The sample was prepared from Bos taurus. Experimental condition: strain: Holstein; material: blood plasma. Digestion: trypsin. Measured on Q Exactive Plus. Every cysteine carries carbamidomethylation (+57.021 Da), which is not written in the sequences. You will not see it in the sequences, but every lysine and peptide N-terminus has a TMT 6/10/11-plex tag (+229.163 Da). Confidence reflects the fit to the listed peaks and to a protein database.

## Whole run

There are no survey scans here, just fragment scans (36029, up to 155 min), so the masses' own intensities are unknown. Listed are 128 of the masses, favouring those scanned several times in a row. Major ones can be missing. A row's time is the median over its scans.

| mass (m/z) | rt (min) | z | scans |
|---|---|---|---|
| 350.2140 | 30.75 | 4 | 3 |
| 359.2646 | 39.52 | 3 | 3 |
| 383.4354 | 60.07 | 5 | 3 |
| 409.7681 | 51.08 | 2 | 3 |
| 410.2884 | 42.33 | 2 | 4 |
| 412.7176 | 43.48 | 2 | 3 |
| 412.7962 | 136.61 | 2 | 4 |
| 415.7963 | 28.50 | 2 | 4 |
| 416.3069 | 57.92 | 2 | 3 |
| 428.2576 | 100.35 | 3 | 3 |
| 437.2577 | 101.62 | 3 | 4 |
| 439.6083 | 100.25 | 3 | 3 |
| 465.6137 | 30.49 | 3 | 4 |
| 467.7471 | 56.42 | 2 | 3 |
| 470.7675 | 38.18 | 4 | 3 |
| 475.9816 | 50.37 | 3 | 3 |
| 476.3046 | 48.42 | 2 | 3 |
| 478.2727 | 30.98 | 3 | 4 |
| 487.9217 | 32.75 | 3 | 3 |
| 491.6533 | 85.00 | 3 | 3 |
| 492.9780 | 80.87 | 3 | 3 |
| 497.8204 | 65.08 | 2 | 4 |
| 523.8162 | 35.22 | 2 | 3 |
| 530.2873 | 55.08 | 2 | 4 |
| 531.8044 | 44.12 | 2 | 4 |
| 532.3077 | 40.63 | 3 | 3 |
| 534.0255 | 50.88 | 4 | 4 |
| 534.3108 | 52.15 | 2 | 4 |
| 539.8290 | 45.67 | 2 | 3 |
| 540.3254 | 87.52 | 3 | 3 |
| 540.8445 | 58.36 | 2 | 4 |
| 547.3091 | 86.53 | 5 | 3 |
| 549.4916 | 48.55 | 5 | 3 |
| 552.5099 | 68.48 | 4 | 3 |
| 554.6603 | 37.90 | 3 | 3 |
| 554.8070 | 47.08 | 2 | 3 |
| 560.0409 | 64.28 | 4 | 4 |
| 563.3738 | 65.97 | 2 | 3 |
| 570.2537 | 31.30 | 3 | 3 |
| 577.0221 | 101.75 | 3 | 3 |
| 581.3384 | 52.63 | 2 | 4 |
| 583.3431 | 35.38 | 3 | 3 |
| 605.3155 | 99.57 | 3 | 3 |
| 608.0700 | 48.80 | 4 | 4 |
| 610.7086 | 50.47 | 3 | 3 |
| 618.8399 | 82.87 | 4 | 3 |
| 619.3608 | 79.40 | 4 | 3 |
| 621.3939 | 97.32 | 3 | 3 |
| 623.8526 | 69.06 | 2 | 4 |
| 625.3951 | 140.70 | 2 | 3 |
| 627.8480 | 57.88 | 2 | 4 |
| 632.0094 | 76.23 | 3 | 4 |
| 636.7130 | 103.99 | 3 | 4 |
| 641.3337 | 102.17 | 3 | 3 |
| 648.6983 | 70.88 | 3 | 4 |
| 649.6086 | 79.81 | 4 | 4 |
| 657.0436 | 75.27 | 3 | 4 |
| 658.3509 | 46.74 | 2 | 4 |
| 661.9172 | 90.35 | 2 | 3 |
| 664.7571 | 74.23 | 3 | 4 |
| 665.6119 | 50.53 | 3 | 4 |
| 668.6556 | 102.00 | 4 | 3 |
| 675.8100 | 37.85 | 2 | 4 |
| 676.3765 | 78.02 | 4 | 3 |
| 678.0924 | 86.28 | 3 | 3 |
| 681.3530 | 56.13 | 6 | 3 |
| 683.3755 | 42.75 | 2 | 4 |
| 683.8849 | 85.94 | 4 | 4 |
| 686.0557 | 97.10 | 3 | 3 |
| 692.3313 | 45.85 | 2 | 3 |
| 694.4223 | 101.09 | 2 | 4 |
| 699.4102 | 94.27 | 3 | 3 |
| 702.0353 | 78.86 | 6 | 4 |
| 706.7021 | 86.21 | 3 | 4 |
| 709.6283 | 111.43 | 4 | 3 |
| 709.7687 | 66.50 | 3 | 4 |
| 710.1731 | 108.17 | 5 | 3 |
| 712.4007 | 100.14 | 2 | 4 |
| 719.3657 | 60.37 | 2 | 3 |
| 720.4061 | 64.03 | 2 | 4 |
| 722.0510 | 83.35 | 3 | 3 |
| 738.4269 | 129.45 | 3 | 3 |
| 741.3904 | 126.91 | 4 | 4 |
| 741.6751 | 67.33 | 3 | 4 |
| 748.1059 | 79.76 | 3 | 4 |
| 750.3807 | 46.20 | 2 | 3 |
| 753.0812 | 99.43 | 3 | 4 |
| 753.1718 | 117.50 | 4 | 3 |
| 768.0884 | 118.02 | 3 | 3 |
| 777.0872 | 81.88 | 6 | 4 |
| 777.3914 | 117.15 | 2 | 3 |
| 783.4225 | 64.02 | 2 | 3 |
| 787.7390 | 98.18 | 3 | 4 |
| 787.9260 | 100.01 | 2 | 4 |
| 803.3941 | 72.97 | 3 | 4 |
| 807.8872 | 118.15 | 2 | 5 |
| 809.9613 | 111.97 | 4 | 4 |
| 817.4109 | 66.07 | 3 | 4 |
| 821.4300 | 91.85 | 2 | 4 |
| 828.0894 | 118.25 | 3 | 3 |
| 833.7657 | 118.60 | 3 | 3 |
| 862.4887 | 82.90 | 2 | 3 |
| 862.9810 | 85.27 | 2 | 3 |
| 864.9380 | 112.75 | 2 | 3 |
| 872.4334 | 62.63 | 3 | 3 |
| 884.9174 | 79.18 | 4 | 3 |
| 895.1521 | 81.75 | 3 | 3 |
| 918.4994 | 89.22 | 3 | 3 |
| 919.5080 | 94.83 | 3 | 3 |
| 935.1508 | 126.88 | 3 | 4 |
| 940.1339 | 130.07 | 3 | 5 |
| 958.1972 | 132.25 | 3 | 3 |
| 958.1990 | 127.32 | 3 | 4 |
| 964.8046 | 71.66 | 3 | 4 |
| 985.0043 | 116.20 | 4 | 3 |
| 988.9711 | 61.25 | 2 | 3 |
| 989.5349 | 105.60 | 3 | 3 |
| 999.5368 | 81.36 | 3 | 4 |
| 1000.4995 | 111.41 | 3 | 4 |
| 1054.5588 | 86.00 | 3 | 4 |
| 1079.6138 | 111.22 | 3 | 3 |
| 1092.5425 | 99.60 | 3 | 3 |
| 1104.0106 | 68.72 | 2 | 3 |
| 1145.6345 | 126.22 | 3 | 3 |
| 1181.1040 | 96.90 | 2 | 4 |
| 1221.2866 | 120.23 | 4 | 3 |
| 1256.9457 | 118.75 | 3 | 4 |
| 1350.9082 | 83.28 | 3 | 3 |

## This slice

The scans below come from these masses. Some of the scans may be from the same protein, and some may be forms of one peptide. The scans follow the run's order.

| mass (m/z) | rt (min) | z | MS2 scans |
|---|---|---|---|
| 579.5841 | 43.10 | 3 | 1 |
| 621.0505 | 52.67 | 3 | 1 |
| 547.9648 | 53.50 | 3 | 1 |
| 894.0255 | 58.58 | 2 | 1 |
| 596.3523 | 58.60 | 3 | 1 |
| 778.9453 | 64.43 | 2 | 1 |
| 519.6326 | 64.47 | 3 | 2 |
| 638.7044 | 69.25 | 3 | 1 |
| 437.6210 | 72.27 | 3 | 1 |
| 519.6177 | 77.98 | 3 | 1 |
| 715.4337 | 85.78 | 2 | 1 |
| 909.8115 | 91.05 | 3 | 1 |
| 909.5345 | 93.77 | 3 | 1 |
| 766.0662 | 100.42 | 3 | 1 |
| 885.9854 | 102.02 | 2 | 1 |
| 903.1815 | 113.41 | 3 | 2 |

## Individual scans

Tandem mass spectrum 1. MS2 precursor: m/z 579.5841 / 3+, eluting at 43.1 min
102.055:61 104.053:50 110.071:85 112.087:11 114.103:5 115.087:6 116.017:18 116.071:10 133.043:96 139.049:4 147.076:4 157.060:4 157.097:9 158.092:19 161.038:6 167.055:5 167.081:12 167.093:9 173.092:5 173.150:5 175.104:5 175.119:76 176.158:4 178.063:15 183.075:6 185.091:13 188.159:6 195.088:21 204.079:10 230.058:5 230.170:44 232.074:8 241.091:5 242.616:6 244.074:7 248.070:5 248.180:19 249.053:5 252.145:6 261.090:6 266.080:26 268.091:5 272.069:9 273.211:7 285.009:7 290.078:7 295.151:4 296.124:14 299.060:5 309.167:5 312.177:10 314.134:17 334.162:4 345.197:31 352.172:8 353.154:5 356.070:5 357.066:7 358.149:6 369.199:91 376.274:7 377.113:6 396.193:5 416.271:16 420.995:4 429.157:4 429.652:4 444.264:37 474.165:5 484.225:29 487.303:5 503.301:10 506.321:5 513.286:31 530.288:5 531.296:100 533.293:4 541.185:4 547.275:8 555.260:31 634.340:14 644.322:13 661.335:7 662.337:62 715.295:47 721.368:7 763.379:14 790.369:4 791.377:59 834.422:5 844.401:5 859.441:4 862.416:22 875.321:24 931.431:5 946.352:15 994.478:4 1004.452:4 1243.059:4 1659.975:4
Interpretation: DVSMEACCADGHR [confident, 99%]
Ions assigned:
- imm(E), 102.055
- imm(M), 104.053
- imm(H), 110.071
- imm(R-NH3), 112.087
- imm(C(cam)), 133.043
- y1-NH3, 158.092
- int. GH-CO, 167.093
- y1, 175.119
- int. GH, 195.088
- int. AC-CO, 204.079
- tag ion, 230.170
- int. AC, 232.074
- y4^2, 242.616
- int. ME, 261.090
- y2-NH3, 295.151
- y2, 312.177
- b1, 345.197
- y3-NH3, 352.172
- y6^2, 358.149
- y3, 369.199
- a2, 416.271
- y7-H2O^2, 429.157
- y7-NH3^2, 429.652
- b2, 444.264
- y4, 484.225
- a3, 503.301
- b3-H2O, 513.286
- b3, 531.296
- y5, 555.260
- a4, 634.340
- b4-H2O, 644.322
- b4, 662.337
- y6, 715.295
- a5, 763.379
- b5, 791.377
- a6, 834.422
- b6-H2O, 844.401
- b6, 862.416
- y7, 875.321
- y8, 946.352

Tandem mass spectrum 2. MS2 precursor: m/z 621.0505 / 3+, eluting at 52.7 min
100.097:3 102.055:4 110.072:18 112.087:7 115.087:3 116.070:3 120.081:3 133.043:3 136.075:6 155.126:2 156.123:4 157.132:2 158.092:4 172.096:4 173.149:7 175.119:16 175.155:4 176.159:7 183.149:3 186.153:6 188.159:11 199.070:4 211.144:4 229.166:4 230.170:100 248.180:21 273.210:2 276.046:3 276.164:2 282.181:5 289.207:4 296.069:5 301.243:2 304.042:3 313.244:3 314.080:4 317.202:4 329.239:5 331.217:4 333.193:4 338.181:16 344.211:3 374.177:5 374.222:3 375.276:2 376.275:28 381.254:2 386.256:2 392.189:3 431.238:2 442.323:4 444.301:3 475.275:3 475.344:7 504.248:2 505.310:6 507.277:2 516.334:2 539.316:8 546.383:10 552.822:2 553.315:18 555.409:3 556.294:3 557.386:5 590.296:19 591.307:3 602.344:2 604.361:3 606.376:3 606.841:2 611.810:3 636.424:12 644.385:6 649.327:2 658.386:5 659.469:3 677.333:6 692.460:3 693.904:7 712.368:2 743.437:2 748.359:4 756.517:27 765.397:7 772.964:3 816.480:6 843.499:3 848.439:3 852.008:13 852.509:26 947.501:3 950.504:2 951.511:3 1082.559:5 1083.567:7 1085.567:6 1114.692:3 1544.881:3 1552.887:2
Interpretation: SGTDSAKPLAVK [confident, 99%]
Ions assigned:
- tag ion, 230.170
- int. PLA, 282.181
- a1, 289.207
- b1, 317.202
- b2, 374.222
- y1, 376.275
- b3, 475.275
- y2, 475.344
- int. SAK, 516.334
- y3, 546.383
- b7^2, 553.315
- y6^2, 557.386
- b4, 590.296
- y8^2, 636.424
- b9^2, 658.386
- y4, 659.469
- b5, 677.333
- b10^2, 693.904
- b11^2, 743.437
- b6, 748.359
- y5, 756.517
- y11^2, 772.964

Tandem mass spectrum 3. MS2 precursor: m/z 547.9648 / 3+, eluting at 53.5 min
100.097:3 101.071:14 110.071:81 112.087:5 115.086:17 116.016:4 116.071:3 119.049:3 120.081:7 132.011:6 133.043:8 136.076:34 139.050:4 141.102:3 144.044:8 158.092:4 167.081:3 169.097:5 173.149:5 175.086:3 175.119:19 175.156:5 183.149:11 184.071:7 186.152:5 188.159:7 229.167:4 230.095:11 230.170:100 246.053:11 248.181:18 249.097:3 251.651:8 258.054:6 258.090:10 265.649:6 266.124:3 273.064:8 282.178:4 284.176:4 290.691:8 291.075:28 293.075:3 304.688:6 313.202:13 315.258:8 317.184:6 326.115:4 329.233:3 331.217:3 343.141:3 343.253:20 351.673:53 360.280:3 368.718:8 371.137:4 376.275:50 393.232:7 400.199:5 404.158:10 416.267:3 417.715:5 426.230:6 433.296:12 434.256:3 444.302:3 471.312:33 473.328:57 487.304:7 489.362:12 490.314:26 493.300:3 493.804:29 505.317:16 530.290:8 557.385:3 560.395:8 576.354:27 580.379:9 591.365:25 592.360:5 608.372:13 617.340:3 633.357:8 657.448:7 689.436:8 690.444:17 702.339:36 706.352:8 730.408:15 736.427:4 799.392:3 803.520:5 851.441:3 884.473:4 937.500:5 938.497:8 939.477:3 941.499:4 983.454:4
Interpretation: YHGDPIPCPK [confident, 99%]
Ions assigned:
- imm(H), 110.071
- imm(C(cam)), 133.043
- imm(Y), 136.076
- tag ion, 230.170
- b2^2, 265.649
- y3^2, 317.184
- b4^2, 351.673
- y1, 376.275
- b1, 393.232
- b5^2, 400.199
- y2, 473.328
- b2, 530.290
- y3, 633.357
- b4, 702.339
- y4, 730.408
- b5, 799.392

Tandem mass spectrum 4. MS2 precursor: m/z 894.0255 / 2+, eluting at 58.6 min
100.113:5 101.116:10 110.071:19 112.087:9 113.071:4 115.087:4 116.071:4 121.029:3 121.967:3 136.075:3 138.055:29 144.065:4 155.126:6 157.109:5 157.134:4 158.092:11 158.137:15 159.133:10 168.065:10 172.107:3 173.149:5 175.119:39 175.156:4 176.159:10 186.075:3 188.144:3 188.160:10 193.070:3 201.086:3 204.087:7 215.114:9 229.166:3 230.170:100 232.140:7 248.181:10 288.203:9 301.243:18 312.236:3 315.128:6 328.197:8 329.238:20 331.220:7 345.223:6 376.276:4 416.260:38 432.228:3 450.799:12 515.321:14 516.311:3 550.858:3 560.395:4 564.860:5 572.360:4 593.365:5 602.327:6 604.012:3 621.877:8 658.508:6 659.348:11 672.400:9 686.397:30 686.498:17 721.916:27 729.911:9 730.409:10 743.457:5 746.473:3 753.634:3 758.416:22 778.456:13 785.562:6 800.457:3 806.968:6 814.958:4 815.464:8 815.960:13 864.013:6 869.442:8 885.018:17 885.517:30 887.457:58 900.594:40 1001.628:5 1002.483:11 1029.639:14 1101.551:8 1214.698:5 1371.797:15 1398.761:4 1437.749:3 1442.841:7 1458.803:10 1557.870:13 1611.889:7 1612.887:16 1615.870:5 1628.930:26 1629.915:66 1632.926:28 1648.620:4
Interpretation: VKVDEVGGEALGR [confident, 99%]
Ions assigned:
- imm(R-NH3), 112.087
- y1-H2O, 157.109
- y1-NH3, 158.092
- y1, 175.119
- int. EA, 201.086
- y2-NH3, 215.114
- tag ion, 230.170
- y2, 232.140
- a1, 301.243
- int. GGEA, 315.128
- y3-NH3, 328.197
- b1, 329.238
- y3, 345.223
- y4, 416.260
- b6^2, 564.860
- int. KVD, 572.360
- b7^2, 593.365
- y6, 602.327
- b8^2, 621.877
- a2, 658.508
- y7, 659.348
- b9^2, 686.397
- b2, 686.498
- b10^2, 721.916
- y12^2, 729.911
- y12^2 13C, 730.409
- y8, 758.416
- b11^2, 778.456
- b3, 785.562
- b12^2, 806.968
- y9-H2O, 869.442
- prec-H2O^2, 885.018
- prec-NH3^2, 885.517
- y9, 887.457
- b4, 900.594
- y10, 1002.483
- b5, 1029.639
- y11, 1101.551
- b9, 1371.797
- b10, 1442.841
- y12, 1458.803

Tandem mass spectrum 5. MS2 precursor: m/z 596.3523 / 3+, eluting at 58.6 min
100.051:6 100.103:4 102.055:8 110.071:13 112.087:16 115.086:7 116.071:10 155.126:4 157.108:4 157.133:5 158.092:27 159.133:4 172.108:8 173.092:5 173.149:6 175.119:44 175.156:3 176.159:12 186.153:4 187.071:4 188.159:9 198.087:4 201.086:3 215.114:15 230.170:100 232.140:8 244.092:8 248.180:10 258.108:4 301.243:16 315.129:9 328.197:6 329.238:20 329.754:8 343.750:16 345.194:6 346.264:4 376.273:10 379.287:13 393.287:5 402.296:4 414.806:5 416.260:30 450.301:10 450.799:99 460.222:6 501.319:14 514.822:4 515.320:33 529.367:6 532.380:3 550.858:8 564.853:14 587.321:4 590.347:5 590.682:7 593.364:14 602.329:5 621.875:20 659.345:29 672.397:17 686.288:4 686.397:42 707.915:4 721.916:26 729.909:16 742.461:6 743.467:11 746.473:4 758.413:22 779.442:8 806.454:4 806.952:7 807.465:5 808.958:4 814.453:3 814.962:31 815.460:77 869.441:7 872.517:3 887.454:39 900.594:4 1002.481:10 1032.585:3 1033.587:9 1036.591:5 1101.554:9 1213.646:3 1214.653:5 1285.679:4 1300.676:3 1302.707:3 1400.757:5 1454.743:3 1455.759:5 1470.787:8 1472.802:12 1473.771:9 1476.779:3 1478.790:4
Same neutral mass as scan 4, in a different charge state and at about the same time. The peaks in common include that scan's y4, y6, y7, y8, y9, y10, y11 and y12^2.
Interpretation: VKVDEVGGEALGR [confident, 99%]
Ions assigned:
- imm(E), 102.055
- imm(R-NH3), 112.087
- y1-H2O, 157.108
- y1-NH3, 158.092
- int. EA-CO, 173.092
- y1, 175.119
- int. GE, 187.071
- int. EA, 201.086
- y2-NH3, 215.114
- tag ion, 230.170
- y2, 232.140
- int. GGE, 244.092
- int. GEA, 258.108
- a1, 301.243
- int. GGEA, 315.129
- y3-NH3, 328.197
- b1, 329.238
- b2^2, 343.750
- b3^2, 393.287
- y4, 416.260
- b4^2, 450.799
- b5^2, 515.320
- b6^2, 564.853
- prec-H2O^3, 590.347
- prec-NH3^3, 590.682
- b7^2, 593.364
- y6, 602.329
- b8^2, 621.875
- y7, 659.345
- b9^2, 686.397
- b10^2, 721.916
- y12^2, 729.909
- y8, 758.413
- y9-H2O, 869.441
- y9, 887.454
- b4, 900.594
- y10, 1002.481
- y11, 1101.554

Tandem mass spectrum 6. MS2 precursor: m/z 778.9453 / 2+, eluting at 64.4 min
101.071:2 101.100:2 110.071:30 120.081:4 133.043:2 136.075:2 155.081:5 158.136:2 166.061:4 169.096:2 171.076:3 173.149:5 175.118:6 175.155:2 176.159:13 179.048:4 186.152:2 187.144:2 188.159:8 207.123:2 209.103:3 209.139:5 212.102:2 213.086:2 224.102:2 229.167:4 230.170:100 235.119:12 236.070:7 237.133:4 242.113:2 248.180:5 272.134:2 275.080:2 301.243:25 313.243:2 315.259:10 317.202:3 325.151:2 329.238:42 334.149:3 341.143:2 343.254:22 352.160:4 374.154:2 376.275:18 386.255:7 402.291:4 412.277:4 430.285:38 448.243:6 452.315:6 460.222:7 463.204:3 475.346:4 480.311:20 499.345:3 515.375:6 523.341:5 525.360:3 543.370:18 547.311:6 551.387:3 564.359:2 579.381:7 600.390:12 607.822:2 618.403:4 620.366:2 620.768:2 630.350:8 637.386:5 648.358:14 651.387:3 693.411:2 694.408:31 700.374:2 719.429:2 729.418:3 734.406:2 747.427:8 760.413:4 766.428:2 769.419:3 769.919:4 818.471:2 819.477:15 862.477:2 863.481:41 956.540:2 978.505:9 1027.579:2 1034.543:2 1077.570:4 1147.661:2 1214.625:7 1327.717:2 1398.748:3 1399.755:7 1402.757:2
Interpretation: LHVDPENFK [confident, 99%]
Ions assigned:
- imm(H), 110.071
- imm(F), 120.081
- tag ion, 230.170
- a1, 315.259
- int. PEN, 341.143
- b1, 343.254
- int. HVD, 352.160
- y1, 376.275
- a2, 452.315
- b2, 480.311
- y2, 523.341
- a3, 551.387
- b3, 579.381
- y8^2, 607.822
- y3, 637.386
- b4, 694.408
- y4, 766.428
- y5, 863.481
- y6, 978.505
- b7, 1034.543
- y7, 1077.570
- y8, 1214.625

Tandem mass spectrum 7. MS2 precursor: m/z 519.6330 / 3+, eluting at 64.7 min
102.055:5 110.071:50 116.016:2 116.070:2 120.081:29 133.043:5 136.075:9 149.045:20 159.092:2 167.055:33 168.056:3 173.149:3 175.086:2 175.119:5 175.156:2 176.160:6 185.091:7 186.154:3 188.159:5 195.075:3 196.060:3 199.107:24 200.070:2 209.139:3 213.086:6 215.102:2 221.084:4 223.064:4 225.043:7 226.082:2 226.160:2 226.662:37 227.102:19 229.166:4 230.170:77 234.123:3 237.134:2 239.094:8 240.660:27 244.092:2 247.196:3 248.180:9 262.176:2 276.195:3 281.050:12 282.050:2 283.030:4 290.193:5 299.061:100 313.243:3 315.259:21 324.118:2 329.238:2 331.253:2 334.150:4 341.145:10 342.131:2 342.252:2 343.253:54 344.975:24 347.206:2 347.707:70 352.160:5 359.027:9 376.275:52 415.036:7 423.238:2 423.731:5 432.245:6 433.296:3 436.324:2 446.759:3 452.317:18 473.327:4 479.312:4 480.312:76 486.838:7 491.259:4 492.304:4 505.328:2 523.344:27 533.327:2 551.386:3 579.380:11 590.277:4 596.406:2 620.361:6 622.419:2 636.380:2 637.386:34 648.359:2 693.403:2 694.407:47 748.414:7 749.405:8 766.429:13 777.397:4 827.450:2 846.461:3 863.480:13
Same neutral mass as scan 6, in a different charge state and at about the same time. Shared peaks include scan 6's b2, b3, b4, y1, y2, y3, y4 and y5.
Interpretation: LHVDPENFK [confident, 99%]
Ions assigned:
- imm(E), 102.055
- imm(H), 110.071
- imm(F), 120.081
- int. DP-CO, 185.091
- int. PE-CO, 199.107
- int. HV-CO, 209.139
- int. DP, 213.086
- int. VD, 215.102
- int. EN-H2O, 226.082
- int. PE, 227.102
- tag ion, 230.170
- int. HV, 237.134
- b2^2, 240.660
- int. EN, 244.092
- y2^2, 262.176
- b3^2, 290.193
- a1, 315.259
- int. DPE-H2O, 324.118
- int. PEN, 341.145
- int. DPE, 342.131
- b1, 343.253
- b4^2, 347.707
- int. HVD, 352.160
- y1, 376.275
- y5-H2O^2, 423.238
- y5-NH3^2, 423.731
- y5^2, 432.245
- a2, 452.317
- b2, 480.312
- y2, 523.344
- a3, 551.386
- b3, 579.380
- y3-NH3, 620.361
- y3, 637.386
- b4, 694.407
- y4-H2O, 748.414
- y4-NH3, 749.405
- y4, 766.429
- y5-NH3, 846.461
- y5, 863.480

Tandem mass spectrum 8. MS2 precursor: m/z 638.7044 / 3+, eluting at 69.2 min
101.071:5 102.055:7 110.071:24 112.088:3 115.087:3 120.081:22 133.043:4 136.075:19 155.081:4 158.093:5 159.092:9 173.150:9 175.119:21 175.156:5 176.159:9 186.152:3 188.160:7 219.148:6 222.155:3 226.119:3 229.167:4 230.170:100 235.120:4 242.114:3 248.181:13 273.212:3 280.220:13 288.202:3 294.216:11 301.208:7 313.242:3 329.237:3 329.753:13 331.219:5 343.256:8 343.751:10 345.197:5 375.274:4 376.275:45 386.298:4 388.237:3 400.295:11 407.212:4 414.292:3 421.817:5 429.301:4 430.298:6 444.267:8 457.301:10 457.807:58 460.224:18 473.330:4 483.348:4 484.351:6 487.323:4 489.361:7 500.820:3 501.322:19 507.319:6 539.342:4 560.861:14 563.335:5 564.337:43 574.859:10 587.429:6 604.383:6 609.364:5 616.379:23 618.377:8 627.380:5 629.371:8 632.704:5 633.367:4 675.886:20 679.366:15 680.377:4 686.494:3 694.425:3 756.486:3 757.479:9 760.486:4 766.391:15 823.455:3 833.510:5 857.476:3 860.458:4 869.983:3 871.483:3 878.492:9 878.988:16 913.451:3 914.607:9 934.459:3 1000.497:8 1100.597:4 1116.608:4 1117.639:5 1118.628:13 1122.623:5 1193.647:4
Interpretation: KVLDSFSN(deam)GMK [confident, 99%]
Ions assigned:
- imm(F), 120.081
- tag ion, 230.170
- b1^2, 294.216
- b2^2, 343.751
- y1, 376.275
- b3^2, 400.295
- b4^2, 457.807
- b5^2, 501.322
- y2, 507.319
- y3, 564.337
- b6^2, 574.859
- b1, 587.429
- b7-H2O^2, 609.364
- b7^2, 618.377
- prec-H2O^3, 632.704
- b8^2, 675.886
- y4, 679.366
- b2, 686.494
- y5, 766.391
- y6, 913.451
- b4, 914.607
- y7, 1000.497

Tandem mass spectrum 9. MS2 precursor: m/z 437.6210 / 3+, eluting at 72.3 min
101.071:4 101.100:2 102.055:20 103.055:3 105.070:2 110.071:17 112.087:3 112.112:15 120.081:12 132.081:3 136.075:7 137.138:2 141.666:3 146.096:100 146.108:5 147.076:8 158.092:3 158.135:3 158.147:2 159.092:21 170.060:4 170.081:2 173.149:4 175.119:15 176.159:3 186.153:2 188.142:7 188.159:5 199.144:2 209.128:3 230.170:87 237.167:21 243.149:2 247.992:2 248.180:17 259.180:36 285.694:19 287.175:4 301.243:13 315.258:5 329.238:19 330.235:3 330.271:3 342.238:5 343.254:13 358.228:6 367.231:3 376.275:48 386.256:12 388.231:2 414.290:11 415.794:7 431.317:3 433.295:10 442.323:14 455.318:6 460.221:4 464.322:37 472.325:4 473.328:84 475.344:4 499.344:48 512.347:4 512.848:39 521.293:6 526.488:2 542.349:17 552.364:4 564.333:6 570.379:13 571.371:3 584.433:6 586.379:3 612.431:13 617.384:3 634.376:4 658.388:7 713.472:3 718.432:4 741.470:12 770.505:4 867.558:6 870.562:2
Interpretation: VLGIEPPK [confident, 99%]
Ions assigned:
- imm(E), 102.055
- tag ion, 230.170
- y2^2, 237.167
- y3^2, 285.694
- a1, 301.243
- b1, 329.238
- y1, 376.275
- b2, 442.323
- y2-H2O, 455.318
- y2, 473.328
- b3, 499.344
- y3, 570.379
- a4, 584.433
- b4, 612.431
- a5, 713.472
- b5, 741.470

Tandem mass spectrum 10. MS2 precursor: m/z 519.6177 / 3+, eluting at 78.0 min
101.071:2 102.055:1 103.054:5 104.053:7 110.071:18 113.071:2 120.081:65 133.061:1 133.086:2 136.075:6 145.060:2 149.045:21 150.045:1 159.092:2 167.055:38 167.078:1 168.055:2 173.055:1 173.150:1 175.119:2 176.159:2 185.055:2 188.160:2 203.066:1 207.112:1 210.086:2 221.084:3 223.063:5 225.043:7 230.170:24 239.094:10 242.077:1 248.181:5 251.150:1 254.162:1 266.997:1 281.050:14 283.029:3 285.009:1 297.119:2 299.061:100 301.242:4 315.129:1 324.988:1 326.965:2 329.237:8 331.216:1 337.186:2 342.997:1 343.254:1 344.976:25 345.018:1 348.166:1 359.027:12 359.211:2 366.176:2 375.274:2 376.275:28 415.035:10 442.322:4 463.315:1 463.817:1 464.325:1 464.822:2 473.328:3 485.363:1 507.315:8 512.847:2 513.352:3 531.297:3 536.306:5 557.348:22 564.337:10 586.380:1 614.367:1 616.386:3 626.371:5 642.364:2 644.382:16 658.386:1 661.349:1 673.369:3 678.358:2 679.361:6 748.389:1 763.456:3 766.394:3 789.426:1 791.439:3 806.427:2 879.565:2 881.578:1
Against scan 8, the neutral mass is about 357.26 Da lighter. Shared peaks include scan 8's y1, y2, y3, y4 and y5. Shifted by that mass: that scan's b2 to 329.237 (b1 here), b4 to 557.348 (b3 here).
Interpretation: VLDSFSN(deam)GMK [confident, 99%]
Ions assigned:
- imm(M), 104.053
- imm(F), 120.081
- tag ion, 230.170
- y2^2, 254.162
- a1, 301.242
- b1, 329.237
- y1, 376.275
- b2, 442.322
- y2, 507.315
- b3, 557.348
- y3, 564.337
- a4, 616.386
- b4-H2O, 626.371
- b4, 644.382
- y4-H2O, 661.349
- y4, 679.361
- y5-H2O, 748.389
- a5, 763.456
- y5, 766.394
- b5, 791.439

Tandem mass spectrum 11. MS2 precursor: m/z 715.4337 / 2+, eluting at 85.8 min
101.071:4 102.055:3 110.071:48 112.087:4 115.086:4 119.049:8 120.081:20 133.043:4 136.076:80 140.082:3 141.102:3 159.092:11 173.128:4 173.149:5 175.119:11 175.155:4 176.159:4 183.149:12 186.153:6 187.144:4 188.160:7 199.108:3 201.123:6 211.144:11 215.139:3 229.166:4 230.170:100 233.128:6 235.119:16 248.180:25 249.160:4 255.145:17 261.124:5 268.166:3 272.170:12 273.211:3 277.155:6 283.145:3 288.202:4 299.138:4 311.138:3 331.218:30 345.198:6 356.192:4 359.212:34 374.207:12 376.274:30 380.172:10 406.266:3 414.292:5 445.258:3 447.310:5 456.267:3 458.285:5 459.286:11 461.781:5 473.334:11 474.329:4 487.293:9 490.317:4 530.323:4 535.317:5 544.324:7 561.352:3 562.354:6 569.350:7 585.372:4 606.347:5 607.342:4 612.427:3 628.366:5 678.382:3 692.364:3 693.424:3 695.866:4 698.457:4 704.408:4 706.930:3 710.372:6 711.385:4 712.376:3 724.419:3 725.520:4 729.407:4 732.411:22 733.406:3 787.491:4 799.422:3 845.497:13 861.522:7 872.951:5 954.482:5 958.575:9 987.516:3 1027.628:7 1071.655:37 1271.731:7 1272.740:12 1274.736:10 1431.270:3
Interpretation: EPLYILVTPR [confident, 99%]
Ions assigned:
- imm(E), 102.055
- imm(R-NH3), 112.087
- imm(Y), 136.076
- y1, 175.119
- tag ion, 230.170
- y2-NH3, 255.145
- y2, 272.170
- a1, 331.218
- y3-NH3, 356.192
- b1, 359.212
- int. PLY, 374.207
- b2, 456.267
- int. PLYI, 487.293
- b3, 569.350
- y5, 585.372
- y6, 698.457
- prec-NH3^2, 706.930
- b4, 732.411
- b5, 845.497
- y7, 861.522
- b6, 958.575
- y9, 1071.655

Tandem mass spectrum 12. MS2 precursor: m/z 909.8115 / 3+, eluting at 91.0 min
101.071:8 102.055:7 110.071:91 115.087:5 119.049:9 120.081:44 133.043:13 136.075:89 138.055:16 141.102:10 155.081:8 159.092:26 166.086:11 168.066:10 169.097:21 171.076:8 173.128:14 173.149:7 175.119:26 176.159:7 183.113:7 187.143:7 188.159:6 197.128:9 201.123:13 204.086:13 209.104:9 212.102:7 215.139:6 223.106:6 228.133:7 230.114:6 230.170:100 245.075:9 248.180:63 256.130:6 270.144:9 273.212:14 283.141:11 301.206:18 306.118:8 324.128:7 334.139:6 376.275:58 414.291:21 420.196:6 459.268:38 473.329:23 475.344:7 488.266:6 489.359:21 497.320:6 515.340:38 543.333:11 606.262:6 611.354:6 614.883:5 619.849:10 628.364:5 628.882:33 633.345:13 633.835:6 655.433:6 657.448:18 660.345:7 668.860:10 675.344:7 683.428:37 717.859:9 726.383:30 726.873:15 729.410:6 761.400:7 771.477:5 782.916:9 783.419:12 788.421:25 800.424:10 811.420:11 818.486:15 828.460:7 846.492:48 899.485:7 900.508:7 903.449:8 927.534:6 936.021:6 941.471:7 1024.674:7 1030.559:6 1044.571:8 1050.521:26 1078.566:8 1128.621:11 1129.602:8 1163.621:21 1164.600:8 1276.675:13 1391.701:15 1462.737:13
Interpretation: AITPAYPANHADIIFDITDGNLR [confident, 99%]
Ions assigned:
- imm(H), 110.071
- imm(F), 120.081
- imm(Y), 136.075
- int. PA-CO, 141.102
- int. PA, 169.097
- y1, 175.119
- int. IT-CO, 187.143
- int. IT-H2O, 197.128
- int. HA, 209.104
- int. IT, 215.139
- int. NL, 228.133
- tag ion, 230.170
- int. TPA, 270.144
- a1, 273.212
- int. PAN, 283.141
- b1, 301.206
- int. HAD, 324.128
- b2, 414.291
- int. PANH, 420.196
- y4, 459.268
- b3-H2O, 497.320
- b3, 515.340
- int. PANHAD, 606.262
- b10^2, 633.345
- a5, 655.433
- b11-NH3^2, 660.345
- b11^2, 668.860
- y6, 675.344
- b5, 683.428
- b12-NH3^2, 717.859
- b12^2, 726.383
- b13^2, 782.916
- b13^2 13C, 783.419
- y7, 788.421
- y14^2, 800.424
- b6, 846.492
- y8, 903.449
- y17^2, 941.471
- y9, 1050.521
- b9, 1128.621
- y10, 1163.621
- y11, 1276.675
- y12, 1391.701
- y13, 1462.737

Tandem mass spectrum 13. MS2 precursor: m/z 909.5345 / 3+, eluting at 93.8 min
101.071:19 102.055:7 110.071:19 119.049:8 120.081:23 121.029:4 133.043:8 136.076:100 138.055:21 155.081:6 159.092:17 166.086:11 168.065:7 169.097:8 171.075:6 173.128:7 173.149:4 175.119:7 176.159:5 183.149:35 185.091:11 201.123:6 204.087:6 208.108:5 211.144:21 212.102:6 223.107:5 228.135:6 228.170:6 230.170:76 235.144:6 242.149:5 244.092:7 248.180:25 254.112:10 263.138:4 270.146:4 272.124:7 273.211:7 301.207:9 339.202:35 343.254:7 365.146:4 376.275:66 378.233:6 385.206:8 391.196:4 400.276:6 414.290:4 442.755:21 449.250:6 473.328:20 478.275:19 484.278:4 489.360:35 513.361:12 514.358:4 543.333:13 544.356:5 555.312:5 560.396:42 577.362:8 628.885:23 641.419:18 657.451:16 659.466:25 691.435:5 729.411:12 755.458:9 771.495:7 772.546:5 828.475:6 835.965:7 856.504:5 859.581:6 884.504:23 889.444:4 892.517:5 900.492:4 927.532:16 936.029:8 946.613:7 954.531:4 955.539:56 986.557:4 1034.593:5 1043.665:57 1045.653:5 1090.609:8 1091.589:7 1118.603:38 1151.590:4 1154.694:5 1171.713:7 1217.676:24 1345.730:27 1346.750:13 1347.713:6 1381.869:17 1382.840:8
Interpretation: IGLQNEAYVQPIQPSSLVALK [confident, 99%]
Ions assigned:
- imm(Q), 101.071
- imm(E), 102.055
- imm(Y), 136.076
- int. SL-CO, 173.128
- int. PI-CO, 183.149
- int. PS, 185.091
- int. SL, 201.123
- int. PI, 211.144
- int. VQ, 228.135
- tag ion, 230.170
- int. YV-CO, 235.144
- int. LQ, 242.149
- int. NE, 244.092
- int. PSS-H2O, 254.112
- int. YV, 263.138
- int. PSS, 272.124
- int. QPI, 339.202
- b1, 343.254
- y1, 376.275
- int. PSSL, 385.206
- int. YVQ, 391.196
- b2, 400.276
- int. PSSLV, 484.278
- y2, 489.360
- b3, 513.361
- int. PSSLVA, 555.312
- y3, 560.396
- y9-H2O^2, 577.362
- b4, 641.419
- y4, 659.466
- y11^2, 691.435
- b5, 755.458
- y5, 772.546
- a6, 856.504
- y6, 859.581
- b6, 884.504
- y7, 946.613
- b7, 955.539
- y17-H2O^2, 1034.593
- y8, 1043.665
- a8, 1090.609
- b8, 1118.603
- y9-NH3, 1154.694
- y9, 1171.713
- b9, 1217.676
- b10, 1345.730
- y11, 1381.869

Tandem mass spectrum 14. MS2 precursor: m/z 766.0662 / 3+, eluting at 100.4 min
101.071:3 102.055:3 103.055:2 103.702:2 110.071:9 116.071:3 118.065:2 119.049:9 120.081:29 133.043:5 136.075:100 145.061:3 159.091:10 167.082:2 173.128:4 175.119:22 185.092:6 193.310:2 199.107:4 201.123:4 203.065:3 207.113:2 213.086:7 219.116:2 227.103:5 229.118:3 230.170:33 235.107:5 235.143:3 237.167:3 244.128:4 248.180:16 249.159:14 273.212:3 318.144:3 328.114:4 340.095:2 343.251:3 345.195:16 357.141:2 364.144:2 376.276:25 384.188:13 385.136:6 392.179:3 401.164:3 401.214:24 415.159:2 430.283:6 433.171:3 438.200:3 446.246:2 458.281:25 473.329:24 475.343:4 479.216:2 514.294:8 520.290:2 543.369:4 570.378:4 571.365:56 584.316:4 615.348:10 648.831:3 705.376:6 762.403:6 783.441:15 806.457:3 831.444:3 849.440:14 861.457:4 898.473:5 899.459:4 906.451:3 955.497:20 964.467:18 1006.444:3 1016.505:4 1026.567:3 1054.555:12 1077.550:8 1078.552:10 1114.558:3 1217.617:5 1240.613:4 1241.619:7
Interpretation: DLLPDN(deam)GVYIDSFTLPER via the M+2 peak [probable, 90%]
Ions assigned:
- imm(E), 102.055
- imm(F), 120.081
- imm(Y), 136.075
- y1, 175.119
- int. PD-CO, 185.092
- int. PE-CO, 199.107
- int. ID-CO, 201.123
- int. DS, 203.065
- int. SF-CO, 207.113
- int. PD, 213.086
- int. PE, 227.103
- int. ID, 229.118
- tag ion, 230.170
- int. SF, 235.107
- int. PDN(deam), 328.114
- b1, 345.195
- y3-NH3, 384.188
- int. PDN(deam)G, 385.136
- int. YID, 392.179
- y3, 401.214
- a2, 430.283
- b2, 458.281
- y4, 514.294
- a3, 543.369
- b3, 571.365
- y5, 615.348
- y6, 762.403
- b5, 783.441
- y7, 849.440
- b6, 898.473
- b7, 955.497
- y8, 964.467
- a8, 1026.567
- b8, 1054.555
- y9, 1077.550
- y9 13C, 1078.552
- b9, 1217.617
- y10, 1240.613
- y10 13C, 1241.619

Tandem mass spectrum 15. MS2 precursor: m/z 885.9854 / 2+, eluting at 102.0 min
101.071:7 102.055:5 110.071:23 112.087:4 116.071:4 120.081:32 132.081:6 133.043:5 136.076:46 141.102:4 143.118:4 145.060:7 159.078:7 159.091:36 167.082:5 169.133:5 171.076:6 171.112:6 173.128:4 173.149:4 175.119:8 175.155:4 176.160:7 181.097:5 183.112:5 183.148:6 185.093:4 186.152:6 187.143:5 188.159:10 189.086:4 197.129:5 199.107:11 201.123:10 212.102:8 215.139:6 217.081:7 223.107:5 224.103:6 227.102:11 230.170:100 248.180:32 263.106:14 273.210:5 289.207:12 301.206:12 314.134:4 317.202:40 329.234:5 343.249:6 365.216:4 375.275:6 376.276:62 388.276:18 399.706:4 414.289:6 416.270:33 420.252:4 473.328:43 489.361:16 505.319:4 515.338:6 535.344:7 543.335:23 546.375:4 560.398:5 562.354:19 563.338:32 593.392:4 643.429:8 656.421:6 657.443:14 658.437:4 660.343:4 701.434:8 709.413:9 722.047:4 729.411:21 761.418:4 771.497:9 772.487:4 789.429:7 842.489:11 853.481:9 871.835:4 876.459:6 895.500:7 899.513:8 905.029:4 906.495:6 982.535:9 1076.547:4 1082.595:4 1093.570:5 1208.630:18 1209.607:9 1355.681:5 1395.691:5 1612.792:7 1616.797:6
Interpretation: SVFPESWFWK [confident, 99%]
Ions assigned:
- imm(E), 102.055
- imm(F), 120.081
- imm(W), 159.091
- tag ion, 230.170
- a1, 289.207
- int. PES, 314.134
- b1, 317.202
- y1, 376.276
- a2, 388.276
- b2, 416.270
- a3, 535.344
- y2, 562.354
- b3, 563.338
- b5, 789.429
- b6, 876.459
- y4, 895.500
- y5, 982.535
- y6-H2O, 1093.570
- y7, 1208.630
- b8, 1209.607
- b9, 1395.691

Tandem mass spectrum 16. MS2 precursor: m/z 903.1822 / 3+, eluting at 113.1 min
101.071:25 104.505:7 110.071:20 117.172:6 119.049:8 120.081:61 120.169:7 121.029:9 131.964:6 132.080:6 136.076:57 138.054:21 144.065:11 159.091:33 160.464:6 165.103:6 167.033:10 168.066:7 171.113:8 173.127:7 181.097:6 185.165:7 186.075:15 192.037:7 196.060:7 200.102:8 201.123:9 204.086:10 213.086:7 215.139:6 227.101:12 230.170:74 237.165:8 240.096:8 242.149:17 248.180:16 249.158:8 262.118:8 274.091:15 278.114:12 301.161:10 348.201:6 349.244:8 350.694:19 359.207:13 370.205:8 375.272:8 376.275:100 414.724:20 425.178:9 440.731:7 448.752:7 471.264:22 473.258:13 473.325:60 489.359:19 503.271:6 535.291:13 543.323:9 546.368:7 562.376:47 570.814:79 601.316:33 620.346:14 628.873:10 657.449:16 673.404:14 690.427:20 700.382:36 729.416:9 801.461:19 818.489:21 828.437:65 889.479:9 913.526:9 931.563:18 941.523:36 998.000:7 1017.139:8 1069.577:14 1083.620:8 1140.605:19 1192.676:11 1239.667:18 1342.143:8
Interpretation: NEQVQIQAVLYNFLQQSVK [probable, 90%]
Ions assigned:
- imm(Q), 101.071
- imm(F), 120.081
- imm(Y), 136.076
- int. AV, 171.113
- int. QA, 200.102
- tag ion, 230.170
- int. QI, 242.149
- int. NF, 262.118
- int. YN, 278.114
- int. QIQ, 370.205
- y1, 376.275
- int. YNF, 425.178
- b2, 473.258
- y3, 562.376
- b3, 601.316
- y4-NH3, 673.404
- y4, 690.427
- b4, 700.382
- y5-NH3, 801.461
- y5, 818.489
- b5, 828.437
- a6, 913.526
- y6, 931.563
- b6, 941.523
- b7, 1069.577
- b8, 1140.605
- y8, 1192.676
- b9, 1239.667

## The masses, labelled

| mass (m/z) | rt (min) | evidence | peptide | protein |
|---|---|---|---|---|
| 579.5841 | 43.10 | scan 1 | DVSMEACCADGHR | FBLN1 |
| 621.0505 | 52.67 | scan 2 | SGTDSAKPLAVK | Complement C3 (E1B805) |
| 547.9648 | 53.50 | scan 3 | YHGDPIPCPK | C1S |
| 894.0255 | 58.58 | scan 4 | VKVDEVGGEALGR | HBB (or a close relative) |
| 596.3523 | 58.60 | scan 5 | VKVDEVGGEALGR | HBB (or a close relative) |
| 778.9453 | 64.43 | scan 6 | LHVDPENFK | HBB (or a close relative) |
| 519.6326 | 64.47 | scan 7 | LHVDPENFK | HBB (or a close relative) |
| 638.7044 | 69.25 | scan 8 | KVLDSFSN(deam)GMK | HBB (or a close relative) |
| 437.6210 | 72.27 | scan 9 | VLGIEPPK | C1S |
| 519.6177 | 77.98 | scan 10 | VLDSFSN(deam)GMK | HBB (or a close relative) |
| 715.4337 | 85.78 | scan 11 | EPLYILVTPR | Complement C3 (E1B805) |
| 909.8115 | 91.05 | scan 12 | AITPAYPANHADIIFDITDGNLR | FBLN1 |
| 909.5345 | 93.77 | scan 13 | IGLQNEAYVQPIQPSSLVALK | Complement C3 (E1B805) |
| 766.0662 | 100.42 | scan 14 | DLLPDN(deam)GVYIDSFTLPER via the M+2 peak | Complement C3 (E1B805) |
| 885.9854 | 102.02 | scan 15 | SVFPESWFWK | Complement C3 (E1B805) |
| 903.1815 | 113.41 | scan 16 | NEQVQIQAVLYNFLQQSVK | Complement C3 (E1B805) |

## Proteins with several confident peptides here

- Scans 1 and 12: 2 peptides of Fibulin-1 (FBLN1, A0A3Q1MJB2). These scans cover residues 30-42 and 623-645 of its 706 residues.
- Scans 2, 11, 13, 14, 15 and 16: 6 peptides of Complement C3 (LOC528040, E1B805). These scans cover residues 22-31, 186-203, 563-583, 769-778, 845-863 and 1573-1584 of its 1662 residues.
- Scans 3 and 9: 2 peptides of Complement C1s subcomponent (C1S, Q0VCX1). These scans cover residues 287-296 and 413-420 of its 689 residues.
- Scans 4, 5, 6, 7, 8 and 10: 4 peptides of Hemoglobin subunit beta (HBB, P02070). These scans cover residues 17-29, 65-75 and 95-103 of its 145 residues. 1 of the peptides could also come from a close relative.